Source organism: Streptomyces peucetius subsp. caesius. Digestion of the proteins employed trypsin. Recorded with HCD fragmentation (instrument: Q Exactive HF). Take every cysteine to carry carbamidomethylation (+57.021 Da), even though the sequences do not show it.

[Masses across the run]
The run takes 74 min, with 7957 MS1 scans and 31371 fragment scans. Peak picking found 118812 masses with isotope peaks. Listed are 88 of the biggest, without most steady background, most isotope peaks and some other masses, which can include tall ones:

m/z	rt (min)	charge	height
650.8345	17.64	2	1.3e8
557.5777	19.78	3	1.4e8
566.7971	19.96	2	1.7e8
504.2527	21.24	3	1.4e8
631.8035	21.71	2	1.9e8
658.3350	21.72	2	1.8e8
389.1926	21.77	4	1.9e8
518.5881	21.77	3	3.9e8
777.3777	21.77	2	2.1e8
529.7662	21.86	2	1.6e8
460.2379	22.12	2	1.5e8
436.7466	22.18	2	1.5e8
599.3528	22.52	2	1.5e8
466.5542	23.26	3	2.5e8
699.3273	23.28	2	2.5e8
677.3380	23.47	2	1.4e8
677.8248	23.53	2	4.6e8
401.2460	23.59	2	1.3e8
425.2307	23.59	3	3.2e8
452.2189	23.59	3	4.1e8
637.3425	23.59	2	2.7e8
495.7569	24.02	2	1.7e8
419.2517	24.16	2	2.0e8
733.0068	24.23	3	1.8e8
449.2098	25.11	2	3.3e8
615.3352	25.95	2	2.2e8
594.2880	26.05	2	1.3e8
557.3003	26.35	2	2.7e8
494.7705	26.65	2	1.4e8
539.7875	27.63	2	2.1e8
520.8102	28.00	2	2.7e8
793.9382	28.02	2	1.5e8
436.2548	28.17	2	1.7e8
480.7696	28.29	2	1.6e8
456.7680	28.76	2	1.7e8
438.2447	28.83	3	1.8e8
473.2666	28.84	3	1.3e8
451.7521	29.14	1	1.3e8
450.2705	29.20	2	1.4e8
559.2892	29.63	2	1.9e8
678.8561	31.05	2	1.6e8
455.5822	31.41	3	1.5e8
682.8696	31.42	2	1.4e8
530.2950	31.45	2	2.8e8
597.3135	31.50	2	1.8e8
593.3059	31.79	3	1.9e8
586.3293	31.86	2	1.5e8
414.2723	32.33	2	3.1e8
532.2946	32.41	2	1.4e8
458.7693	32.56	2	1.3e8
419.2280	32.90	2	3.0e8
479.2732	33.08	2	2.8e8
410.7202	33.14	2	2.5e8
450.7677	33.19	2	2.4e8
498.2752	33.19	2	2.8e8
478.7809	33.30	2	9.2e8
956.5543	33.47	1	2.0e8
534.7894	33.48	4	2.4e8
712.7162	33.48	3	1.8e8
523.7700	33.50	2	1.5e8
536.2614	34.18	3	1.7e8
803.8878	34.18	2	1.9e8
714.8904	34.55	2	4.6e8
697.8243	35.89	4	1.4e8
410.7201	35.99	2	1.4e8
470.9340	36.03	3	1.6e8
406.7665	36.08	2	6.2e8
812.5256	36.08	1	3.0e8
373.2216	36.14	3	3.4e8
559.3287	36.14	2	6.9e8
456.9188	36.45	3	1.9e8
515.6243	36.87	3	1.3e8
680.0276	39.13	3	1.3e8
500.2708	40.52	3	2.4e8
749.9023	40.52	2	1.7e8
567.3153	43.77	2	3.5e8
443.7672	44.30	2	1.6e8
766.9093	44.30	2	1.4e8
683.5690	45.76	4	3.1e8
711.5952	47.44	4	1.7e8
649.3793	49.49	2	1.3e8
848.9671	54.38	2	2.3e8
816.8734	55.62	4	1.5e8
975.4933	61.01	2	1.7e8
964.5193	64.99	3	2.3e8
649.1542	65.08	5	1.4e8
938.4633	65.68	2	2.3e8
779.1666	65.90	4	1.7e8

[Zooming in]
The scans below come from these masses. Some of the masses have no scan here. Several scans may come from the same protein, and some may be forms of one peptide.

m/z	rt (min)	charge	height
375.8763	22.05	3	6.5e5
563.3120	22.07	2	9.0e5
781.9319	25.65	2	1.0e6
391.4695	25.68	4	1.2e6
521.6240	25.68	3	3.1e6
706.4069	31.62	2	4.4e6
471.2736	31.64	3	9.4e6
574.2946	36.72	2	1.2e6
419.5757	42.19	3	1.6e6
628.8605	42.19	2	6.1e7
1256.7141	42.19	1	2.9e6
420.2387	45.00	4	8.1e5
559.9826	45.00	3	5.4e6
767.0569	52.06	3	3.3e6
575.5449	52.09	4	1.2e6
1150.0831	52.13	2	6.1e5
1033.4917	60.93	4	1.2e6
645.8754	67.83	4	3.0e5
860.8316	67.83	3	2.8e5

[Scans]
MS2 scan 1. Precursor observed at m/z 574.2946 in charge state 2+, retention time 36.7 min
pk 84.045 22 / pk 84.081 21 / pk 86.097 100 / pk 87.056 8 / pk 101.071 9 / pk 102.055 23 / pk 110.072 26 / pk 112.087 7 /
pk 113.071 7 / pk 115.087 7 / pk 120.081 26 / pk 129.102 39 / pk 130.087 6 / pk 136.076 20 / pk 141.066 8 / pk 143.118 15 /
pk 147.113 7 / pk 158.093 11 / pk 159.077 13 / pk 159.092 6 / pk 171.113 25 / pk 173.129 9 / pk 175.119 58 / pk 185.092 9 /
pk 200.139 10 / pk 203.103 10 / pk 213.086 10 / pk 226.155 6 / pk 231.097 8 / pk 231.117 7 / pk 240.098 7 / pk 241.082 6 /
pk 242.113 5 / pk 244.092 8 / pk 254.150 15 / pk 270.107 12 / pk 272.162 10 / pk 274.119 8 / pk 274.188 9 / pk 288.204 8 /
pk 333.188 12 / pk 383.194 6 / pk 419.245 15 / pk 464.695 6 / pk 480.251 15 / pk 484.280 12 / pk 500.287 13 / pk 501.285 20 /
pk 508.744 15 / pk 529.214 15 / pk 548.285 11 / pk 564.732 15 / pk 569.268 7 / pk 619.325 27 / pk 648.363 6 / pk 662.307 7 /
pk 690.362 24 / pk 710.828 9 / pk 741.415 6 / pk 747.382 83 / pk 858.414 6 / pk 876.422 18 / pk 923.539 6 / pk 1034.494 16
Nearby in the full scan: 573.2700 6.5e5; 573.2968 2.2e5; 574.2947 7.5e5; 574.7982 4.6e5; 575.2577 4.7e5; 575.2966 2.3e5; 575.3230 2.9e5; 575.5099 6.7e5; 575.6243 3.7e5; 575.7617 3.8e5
Fragment matches:
imm(L/I): 86.097
y7: 747.382
y1: 175.119
y5: 619.325
b2: 171.113
y6: 690.362
imm(E): 102.055
imm(E-H2O): 84.045
y8: 876.422
y10: 1034.494
a2: 143.118
b3-H2O: 254.150
y10-H2O 2+: 508.744
y3: 419.245
int. GT: 159.077
y4: 548.285
y1-NH3: 158.093
b3: 272.162
int. TE-H2O: 213.086
int. TE-CO: 203.103
int. TE: 231.097
int. GT-H2O: 141.066
y2: 288.204
imm(R-NH3): 112.087
b4-H2O: 383.194
y8-H2O: 858.414
Candidate: LGTEGAAEMLR, probability 0.99

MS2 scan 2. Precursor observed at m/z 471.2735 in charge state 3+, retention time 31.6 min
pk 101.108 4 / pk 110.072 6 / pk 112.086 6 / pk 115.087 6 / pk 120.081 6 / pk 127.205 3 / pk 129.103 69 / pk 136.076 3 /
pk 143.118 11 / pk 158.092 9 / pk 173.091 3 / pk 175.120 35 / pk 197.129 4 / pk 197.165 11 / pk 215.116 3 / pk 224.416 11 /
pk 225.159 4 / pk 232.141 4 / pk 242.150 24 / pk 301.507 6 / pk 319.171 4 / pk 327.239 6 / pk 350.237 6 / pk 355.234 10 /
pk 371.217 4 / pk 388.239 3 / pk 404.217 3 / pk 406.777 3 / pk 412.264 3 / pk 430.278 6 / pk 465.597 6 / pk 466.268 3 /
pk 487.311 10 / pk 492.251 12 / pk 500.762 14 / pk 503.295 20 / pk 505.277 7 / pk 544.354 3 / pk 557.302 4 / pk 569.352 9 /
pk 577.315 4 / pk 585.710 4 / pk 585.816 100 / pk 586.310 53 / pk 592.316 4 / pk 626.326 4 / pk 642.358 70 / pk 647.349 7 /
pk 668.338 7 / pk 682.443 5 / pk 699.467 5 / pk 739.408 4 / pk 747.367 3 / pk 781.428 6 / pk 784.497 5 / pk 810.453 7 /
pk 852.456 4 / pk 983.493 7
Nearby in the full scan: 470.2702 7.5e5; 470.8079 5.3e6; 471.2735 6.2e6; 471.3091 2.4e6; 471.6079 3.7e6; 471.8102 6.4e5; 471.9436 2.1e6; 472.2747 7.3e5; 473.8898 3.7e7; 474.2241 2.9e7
Fragment matches:
y11 2+: 585.816
y12 2+: 642.358
y1: 175.120
y5: 503.295
y9 2+: 500.762
y9-NH3 2+: 492.251
y1-NH3: 158.092
y9-NH3: 983.493
parent-NH3 3+: 465.597
imm(R-NH3): 112.086
y10 2+: 557.302
y2: 232.141
a1: 101.108
y3: 319.171
b2-NH3: 225.159
y7: 747.367
y2-NH3: 215.116
Candidate: KLGLPREDALSGR, probability 0.99

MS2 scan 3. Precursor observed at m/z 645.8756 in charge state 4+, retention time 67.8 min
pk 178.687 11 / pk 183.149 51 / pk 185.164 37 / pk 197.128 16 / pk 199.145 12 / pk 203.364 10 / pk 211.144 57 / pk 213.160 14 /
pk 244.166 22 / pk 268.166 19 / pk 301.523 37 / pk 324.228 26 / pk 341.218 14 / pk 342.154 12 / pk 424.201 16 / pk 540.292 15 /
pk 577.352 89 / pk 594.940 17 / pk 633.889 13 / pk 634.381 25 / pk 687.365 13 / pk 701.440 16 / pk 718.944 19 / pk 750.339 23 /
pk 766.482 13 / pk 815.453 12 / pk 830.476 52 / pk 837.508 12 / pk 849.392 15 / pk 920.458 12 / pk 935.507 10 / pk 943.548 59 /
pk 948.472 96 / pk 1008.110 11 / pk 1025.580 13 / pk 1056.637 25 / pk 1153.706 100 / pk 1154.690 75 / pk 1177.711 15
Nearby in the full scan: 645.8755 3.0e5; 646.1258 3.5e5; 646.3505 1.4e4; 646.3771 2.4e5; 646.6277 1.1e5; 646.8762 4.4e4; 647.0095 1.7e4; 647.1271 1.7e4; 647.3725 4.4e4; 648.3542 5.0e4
Fragment matches:
y10: 1153.706
b8: 948.472
y10 2+: 577.352
y8: 943.548
int. LP: 211.144
y7: 830.476
int. LP-CO: 183.149
int. VL-CO: 185.164
int. LPL: 324.228
y9: 1056.637
int. PVA: 268.166
y13 2+: 718.944
int. PV: 197.128
y6: 701.440
b5: 540.292
int. VL: 213.160
b6: 687.365
y11 2+: 633.889
b2: 199.145
int. GFH: 342.154
Candidate: VVGFHFFNPVAVLPLLEIVRGEK, probability 0.99

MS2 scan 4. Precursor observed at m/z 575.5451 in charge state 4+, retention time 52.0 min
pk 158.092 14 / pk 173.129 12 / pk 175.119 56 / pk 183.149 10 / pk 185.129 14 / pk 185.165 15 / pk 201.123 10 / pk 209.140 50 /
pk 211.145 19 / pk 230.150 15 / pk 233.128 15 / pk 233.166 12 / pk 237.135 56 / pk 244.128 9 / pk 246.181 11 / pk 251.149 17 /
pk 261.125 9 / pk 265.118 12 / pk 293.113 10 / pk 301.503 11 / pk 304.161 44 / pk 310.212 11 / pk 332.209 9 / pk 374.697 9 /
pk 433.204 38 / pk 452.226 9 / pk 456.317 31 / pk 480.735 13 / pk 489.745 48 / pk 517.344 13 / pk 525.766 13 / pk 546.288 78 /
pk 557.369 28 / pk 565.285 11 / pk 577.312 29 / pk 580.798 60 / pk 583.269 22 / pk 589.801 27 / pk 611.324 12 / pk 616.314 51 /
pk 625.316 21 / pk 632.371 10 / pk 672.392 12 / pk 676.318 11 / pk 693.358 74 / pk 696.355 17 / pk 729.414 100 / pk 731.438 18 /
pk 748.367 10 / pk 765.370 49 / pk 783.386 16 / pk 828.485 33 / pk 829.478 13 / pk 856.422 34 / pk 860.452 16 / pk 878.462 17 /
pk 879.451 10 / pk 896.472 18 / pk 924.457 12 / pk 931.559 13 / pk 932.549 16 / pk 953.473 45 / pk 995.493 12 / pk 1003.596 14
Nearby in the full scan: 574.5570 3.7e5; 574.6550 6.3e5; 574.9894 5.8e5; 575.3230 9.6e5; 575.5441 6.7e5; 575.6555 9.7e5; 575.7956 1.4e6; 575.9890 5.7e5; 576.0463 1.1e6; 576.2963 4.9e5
Fragment matches:
y4: 546.288
y5: 693.358
b11-H2O 2+: 580.798
b2: 237.135
y1: 175.119
b12-H2O 2+: 616.314
a2: 209.140
b9 2+: 489.745
y7: 953.473
y2: 304.161
y3: 433.204
y6: 856.422
b11 2+: 589.801
b12 2+: 625.316
int. PY-CO: 233.128
y1-NH3: 158.092
y8 2+: 525.766
b9-H2O 2+: 480.735
b6: 611.324
int. LS-CO: 173.129
int. LS: 201.123
int. PY: 261.125
b7 2+: 374.697
b3-H2O: 332.209
Candidate: HVLGGFHTELSAPPYFIEER, probability 0.99
Probable second peptide in the scan: IHNSMISLVGDTPLVK (3+), giving y2 246.181, b2 251.149, b4 452.226, y4 456.317, y5 557.369, b5 583.269, y6 672.392, b6 696.355, y7 729.414, b7 783.386, y8 828.485, b8 896.472

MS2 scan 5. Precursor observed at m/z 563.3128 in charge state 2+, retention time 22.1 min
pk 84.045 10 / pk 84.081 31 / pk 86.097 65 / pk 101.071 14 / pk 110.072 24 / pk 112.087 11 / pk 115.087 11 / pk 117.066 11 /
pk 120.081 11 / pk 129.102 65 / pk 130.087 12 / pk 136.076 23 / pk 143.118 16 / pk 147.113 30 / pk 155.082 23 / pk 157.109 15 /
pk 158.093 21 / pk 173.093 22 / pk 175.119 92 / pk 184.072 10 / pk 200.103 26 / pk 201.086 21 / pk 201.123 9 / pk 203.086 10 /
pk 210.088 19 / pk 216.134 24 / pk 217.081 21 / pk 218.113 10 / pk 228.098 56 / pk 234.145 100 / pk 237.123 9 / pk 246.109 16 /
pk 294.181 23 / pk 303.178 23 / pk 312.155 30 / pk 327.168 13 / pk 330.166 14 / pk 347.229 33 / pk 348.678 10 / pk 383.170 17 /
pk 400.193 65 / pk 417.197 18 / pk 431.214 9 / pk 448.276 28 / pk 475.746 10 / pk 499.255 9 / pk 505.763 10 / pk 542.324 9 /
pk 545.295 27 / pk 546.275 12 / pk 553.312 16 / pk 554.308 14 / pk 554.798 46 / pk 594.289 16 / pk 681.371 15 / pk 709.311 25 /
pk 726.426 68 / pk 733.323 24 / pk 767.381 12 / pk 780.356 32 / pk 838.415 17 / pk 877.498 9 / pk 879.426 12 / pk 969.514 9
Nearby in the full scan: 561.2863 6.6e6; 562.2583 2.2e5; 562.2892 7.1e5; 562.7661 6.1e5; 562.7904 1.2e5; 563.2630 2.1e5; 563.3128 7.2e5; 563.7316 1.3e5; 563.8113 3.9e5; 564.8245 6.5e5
Fragment matches:
y1: 175.119
y8: 726.426
imm(L/I): 86.097
b4: 400.193
parent-NH3 2+: 554.798
int. GAA: 200.103
y1-NH3: 158.093
b4-NH3: 383.170
b10: 838.415
y1-H2O: 157.109
parent-H2O 2+: 554.308
b9: 767.381
imm(R-NH3): 112.087
b8 2+: 348.678
y11: 969.514
Candidate: RGADAPGAAALR, probability 0.99

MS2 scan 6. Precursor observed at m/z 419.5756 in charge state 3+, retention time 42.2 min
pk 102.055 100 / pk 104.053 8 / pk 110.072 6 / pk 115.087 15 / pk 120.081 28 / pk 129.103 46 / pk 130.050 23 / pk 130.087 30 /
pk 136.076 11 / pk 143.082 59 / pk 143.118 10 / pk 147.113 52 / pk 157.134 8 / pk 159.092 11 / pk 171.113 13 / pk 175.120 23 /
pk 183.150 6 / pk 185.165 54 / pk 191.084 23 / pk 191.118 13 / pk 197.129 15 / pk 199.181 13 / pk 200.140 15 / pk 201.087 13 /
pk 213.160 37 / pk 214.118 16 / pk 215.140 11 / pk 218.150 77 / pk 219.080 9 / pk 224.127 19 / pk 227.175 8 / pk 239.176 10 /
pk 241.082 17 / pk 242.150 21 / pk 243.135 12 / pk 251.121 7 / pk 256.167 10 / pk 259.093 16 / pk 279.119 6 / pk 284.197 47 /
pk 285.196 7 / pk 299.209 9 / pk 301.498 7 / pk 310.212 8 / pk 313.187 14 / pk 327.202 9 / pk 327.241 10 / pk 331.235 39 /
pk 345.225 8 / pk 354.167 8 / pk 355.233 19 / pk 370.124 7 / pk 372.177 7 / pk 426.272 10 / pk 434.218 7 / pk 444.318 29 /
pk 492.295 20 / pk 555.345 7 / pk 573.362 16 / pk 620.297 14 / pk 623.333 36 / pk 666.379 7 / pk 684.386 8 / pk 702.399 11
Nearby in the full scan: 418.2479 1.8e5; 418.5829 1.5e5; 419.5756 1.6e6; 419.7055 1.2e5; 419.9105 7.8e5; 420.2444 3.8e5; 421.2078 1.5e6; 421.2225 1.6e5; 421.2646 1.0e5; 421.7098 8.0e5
Fragment matches:
imm(E): 102.055
y2: 218.150
a2: 185.165
y1: 147.113
b3: 284.197
y1-H2O: 129.103
y3: 331.235
b2: 213.160
y1-NH3: 130.087
y4: 444.318
int. VAA: 242.150
b4: 355.233
y5: 573.362
int. AAA: 214.118
y2-H2O: 200.140
int. VAAA: 313.187
y6: 702.399
b5: 426.272
a4: 327.241
int. EEL-H2O: 354.167
int. EEL: 372.177
y5-H2O: 555.345
Candidate: IVAAAEEELLAK, probability 0.99

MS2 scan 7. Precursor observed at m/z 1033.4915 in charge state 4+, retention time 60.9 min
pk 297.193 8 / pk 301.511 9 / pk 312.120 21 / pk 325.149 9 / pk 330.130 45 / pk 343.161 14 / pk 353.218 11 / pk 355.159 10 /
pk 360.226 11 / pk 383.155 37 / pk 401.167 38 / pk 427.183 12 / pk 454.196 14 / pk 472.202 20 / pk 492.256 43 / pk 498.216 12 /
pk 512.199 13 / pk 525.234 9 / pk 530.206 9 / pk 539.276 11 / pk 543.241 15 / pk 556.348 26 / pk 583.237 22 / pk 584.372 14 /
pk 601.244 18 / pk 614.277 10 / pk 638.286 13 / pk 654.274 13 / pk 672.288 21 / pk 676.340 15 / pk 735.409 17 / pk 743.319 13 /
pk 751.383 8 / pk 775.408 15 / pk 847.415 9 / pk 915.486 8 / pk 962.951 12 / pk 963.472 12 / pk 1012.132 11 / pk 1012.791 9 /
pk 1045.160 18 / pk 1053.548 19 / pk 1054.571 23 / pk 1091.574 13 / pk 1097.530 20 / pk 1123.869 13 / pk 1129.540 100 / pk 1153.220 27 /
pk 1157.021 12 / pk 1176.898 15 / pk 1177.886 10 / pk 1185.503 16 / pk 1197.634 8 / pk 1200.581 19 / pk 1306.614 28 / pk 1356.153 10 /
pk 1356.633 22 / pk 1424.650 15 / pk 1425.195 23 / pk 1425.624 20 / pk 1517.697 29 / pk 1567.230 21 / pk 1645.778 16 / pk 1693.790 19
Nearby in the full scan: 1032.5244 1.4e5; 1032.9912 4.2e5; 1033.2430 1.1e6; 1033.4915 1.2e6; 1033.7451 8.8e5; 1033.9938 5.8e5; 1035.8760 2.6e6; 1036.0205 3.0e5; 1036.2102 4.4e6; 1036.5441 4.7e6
Fragment matches:
y30 3+: 1129.540
int. AEE: 330.130
y4: 492.256
b4: 401.167
b4-H2O: 383.155
b16: 1517.697
y22 2+: 1306.614
y31 3+: 1153.220
b6-H2O: 583.237
b7: 672.288
y27 2+: 1567.230
int. AEE-H2O: 312.120
y33 3+: 1200.581
y30 2+: 1693.790
y27 3+: 1045.160
b6: 601.244
y9: 1185.503
y32 3+: 1176.898
y24 2+: 1424.650
int. EAAA: 343.161
b5-H2O: 512.199
b7-H2O: 654.274
b8: 743.319
y15 2+: 962.951
y19 2+: 1157.021
int. PGVV: 353.218
int. PGVVGE: 539.276
y26 3+: 1012.132
int. QEP: 355.159
y23 2+: 1356.153
b5: 530.206
Candidate: EAAEEAAAPGVVGEHVSLVSEGDRVVTHFFECQEPGYR with an M+2 precursor, probability 0.90

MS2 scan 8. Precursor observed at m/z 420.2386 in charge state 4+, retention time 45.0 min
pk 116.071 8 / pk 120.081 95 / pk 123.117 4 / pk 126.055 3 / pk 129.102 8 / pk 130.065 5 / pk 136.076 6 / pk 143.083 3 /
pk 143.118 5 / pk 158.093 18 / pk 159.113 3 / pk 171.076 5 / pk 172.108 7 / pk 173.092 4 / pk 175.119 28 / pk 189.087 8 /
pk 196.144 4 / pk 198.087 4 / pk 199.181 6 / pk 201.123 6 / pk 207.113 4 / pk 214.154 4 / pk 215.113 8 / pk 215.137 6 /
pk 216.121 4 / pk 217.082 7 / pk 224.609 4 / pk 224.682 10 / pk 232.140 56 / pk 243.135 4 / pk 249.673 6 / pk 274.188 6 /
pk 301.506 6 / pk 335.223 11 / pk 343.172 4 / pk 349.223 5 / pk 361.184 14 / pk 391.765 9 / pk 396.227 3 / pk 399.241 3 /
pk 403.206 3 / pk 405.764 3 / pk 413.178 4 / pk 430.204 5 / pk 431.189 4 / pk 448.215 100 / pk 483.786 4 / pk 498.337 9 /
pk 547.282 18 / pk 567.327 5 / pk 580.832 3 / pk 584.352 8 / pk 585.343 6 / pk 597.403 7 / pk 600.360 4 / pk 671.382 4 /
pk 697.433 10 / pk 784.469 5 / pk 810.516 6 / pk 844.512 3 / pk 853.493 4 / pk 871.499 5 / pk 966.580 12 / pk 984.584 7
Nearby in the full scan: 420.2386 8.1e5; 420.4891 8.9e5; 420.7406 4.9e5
Fragment matches:
y4: 448.215
imm(F): 120.081
y2: 232.140
y1: 175.119
y5: 547.282
y1-NH3: 158.093
y3: 361.184
b9-H2O: 966.580
b6: 697.433
y2-NH3: 215.113
b5: 584.352
int. SE-CO: 189.087
b9: 984.584
int. SE: 217.082
int. LS: 201.123
int. LE-CO: 215.137
b7: 810.516
b5-NH3: 567.327
y4-H2O: 430.204
b6 2+: 349.223
b9-H2O 2+: 483.786
int. LE: 243.135
y3-H2O: 343.172
y4 2+: 224.609
y4-NH3: 431.189
b7 2+: 405.764
Candidate: GKRLEILSSFVSEGR, probability 0.99

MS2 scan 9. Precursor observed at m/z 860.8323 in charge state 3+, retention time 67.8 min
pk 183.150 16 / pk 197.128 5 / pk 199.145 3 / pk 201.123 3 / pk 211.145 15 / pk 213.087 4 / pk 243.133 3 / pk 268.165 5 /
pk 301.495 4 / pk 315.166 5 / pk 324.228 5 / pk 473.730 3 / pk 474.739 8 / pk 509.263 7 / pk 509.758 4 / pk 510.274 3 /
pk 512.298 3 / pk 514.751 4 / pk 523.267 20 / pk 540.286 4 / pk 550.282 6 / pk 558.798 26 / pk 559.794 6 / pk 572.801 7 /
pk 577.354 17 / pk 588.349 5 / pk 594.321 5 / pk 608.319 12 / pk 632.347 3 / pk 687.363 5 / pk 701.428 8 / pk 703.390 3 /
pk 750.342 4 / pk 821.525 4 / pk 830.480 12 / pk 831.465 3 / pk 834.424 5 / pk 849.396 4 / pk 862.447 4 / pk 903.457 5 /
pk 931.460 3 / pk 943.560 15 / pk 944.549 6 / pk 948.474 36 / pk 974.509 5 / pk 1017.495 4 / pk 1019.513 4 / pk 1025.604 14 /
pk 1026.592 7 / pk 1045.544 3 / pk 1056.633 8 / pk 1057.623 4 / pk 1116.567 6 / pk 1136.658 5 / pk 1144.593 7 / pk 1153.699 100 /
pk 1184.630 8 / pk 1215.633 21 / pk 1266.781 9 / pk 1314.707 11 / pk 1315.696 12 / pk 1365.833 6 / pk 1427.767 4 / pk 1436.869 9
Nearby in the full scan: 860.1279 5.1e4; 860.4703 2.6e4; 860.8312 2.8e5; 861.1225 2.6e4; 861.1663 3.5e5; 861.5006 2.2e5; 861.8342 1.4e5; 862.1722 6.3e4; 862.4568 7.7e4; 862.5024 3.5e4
Same neutral mass as scan 3, at another charge and at about the same time. Shared peaks include scan 3's b6, b8, y6, y7, y8, y9, y10 and y10 2+.
Fragment matches:
y10: 1153.699
b8: 948.474
b11: 1215.633
b9 2+: 523.267
y10 2+: 577.354
int. LP-CO: 183.150
int. LP: 211.145
y8: 943.560
y7: 830.480
b11 2+: 608.319
b12: 1314.707
y11: 1266.781
y13: 1436.869
y6: 701.428
b8 2+: 474.739
y9: 1056.633
b10 2+: 572.801
b10: 1144.593
y12: 1365.833
y10-NH3: 1136.658
int. PV: 197.128
y5: 588.349
int. PVA: 268.165
b7: 834.424
y3-H2O: 315.166
b6: 687.363
int. LPL: 324.228
b5: 540.286
b13: 1427.767
b9-NH3 2+: 514.751
b2: 199.145
int. LE: 243.133
a5: 512.298
b9: 1045.544
b8-NH3: 931.460
Candidate: VVGFHFFNPVAVLPLLEIVRGEK, probability 0.99

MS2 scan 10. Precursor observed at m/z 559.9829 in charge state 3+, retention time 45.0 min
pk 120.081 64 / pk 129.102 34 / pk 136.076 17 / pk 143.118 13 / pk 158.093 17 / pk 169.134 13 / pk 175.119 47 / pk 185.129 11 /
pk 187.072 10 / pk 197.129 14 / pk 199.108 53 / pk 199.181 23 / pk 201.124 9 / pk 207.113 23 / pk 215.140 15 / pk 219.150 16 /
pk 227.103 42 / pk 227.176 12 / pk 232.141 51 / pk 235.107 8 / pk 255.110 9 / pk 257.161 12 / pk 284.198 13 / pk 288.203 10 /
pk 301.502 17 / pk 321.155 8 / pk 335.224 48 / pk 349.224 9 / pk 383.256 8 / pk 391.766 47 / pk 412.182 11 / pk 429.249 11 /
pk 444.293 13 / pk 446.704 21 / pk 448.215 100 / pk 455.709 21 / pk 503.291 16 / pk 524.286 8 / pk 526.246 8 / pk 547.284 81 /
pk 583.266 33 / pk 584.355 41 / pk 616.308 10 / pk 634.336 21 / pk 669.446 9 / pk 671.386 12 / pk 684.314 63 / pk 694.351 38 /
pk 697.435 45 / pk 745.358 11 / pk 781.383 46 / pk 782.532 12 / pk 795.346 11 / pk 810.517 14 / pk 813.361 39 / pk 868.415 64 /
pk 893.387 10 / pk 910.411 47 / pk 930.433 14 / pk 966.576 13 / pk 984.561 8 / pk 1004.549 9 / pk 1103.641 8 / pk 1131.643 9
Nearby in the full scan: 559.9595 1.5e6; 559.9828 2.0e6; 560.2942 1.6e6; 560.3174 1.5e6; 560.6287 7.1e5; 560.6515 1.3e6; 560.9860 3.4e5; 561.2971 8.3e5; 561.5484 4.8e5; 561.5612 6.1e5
Same neutral mass as scan 8, in a different charge state and at about the same time. The peaks in common include scan 8's b5, b6, b6 2+, b7, y1, y2, y4 and y5.
Fragment matches:
y4: 448.215
y5: 547.284
y8: 868.415
imm(F): 120.081
y2: 232.141
y1: 175.119
y7: 781.383
b6: 697.435
b5: 584.355
y6: 694.351
int. SF-CO: 207.113
y1-NH3: 158.093
b4-H2O 2+: 219.150
b7: 810.517
b9-H2O: 966.576
int. EG: 187.072
b10: 1131.643
b6 2+: 349.224
int. LS: 201.124
int. SF: 235.107
Candidate: GKRLEILSSFVSEGR, probability 0.99
Probable second peptide in the scan: ILQGSVGIPETGGMYR (3+), giving b2 227.176, y4 526.246, y5 583.266, y6 684.314, y7 813.361, y8 910.411

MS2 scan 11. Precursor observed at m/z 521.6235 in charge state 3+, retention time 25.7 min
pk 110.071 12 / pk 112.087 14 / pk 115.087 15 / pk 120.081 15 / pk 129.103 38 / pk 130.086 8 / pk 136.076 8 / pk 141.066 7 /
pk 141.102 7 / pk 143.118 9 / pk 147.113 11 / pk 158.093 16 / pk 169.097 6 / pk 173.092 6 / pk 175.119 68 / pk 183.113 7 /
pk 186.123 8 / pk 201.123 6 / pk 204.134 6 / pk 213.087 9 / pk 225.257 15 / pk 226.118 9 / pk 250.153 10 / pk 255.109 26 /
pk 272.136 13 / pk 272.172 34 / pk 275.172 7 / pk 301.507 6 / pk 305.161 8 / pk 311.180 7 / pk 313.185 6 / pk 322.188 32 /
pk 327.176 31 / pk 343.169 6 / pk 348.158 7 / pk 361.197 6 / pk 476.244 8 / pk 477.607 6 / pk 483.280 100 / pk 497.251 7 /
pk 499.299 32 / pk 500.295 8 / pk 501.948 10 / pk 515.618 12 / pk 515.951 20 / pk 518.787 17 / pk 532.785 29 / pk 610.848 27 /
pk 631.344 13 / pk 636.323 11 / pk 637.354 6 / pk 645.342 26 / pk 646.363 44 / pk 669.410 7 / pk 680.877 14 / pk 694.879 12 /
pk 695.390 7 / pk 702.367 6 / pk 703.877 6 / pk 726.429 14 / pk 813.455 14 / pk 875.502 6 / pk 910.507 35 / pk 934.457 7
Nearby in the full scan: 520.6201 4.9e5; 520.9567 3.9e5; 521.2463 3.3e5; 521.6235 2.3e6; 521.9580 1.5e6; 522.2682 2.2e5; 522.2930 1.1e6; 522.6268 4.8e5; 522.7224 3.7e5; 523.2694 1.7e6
Fragment matches:
y14 3+: 483.280
y1: 175.119
y13 2+: 646.363
y9: 910.507
y4: 499.299
b6 2+: 327.176
b11 2+: 532.785
y12 2+: 610.848
b2-NH3: 255.109
b13 2+: 645.342
parent-NH3 3+: 515.951
y1-NH3: 158.093
y7: 726.429
y8: 813.455
imm(R-NH3): 112.087
b2: 272.136
b14 2+: 694.879
parent-H2O 3+: 515.618
b6-NH3: 636.323
y4 2+: 250.153
int. PQ: 226.118
b10 2+: 476.244
b5: 497.251
int. AP-CO: 141.102
y6: 669.410
b10-NH3: 934.457
y13-H2O 2+: 637.354
b3: 343.169
int. AP: 169.097
Candidate: DRAPGRPSGGLPQVR, probability 0.99

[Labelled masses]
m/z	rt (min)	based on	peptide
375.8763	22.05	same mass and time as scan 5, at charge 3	RGADAPGAAALR
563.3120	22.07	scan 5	RGADAPGAAALR
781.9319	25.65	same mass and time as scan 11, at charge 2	DRAPGRPSGGLPQVR
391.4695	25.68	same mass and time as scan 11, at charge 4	DRAPGRPSGGLPQVR
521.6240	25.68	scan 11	DRAPGRPSGGLPQVR
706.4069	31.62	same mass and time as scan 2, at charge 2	KLGLPREDALSGR
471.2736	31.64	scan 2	KLGLPREDALSGR
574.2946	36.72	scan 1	LGTEGAAEMLR
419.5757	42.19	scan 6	IVAAAEEELLAK
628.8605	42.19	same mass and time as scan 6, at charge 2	IVAAAEEELLAK
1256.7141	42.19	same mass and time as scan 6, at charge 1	IVAAAEEELLAK
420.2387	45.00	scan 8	GKRLEILSSFVSEGR
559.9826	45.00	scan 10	GKRLEILSSFVSEGR
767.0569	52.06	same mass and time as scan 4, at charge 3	HVLGGFHTELSAPPYFIEER
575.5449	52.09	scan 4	HVLGGFHTELSAPPYFIEER
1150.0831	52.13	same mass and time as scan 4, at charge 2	HVLGGFHTELSAPPYFIEER
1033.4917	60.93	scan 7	EAAEEAAAPGVVGEHVSLVSEGDRVVTHFFECQEPGYR with an M+2 precursor
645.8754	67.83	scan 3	VVGFHFFNPVAVLPLLEIVRGEK
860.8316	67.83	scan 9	VVGFHFFNPVAVLPLLEIVRGEK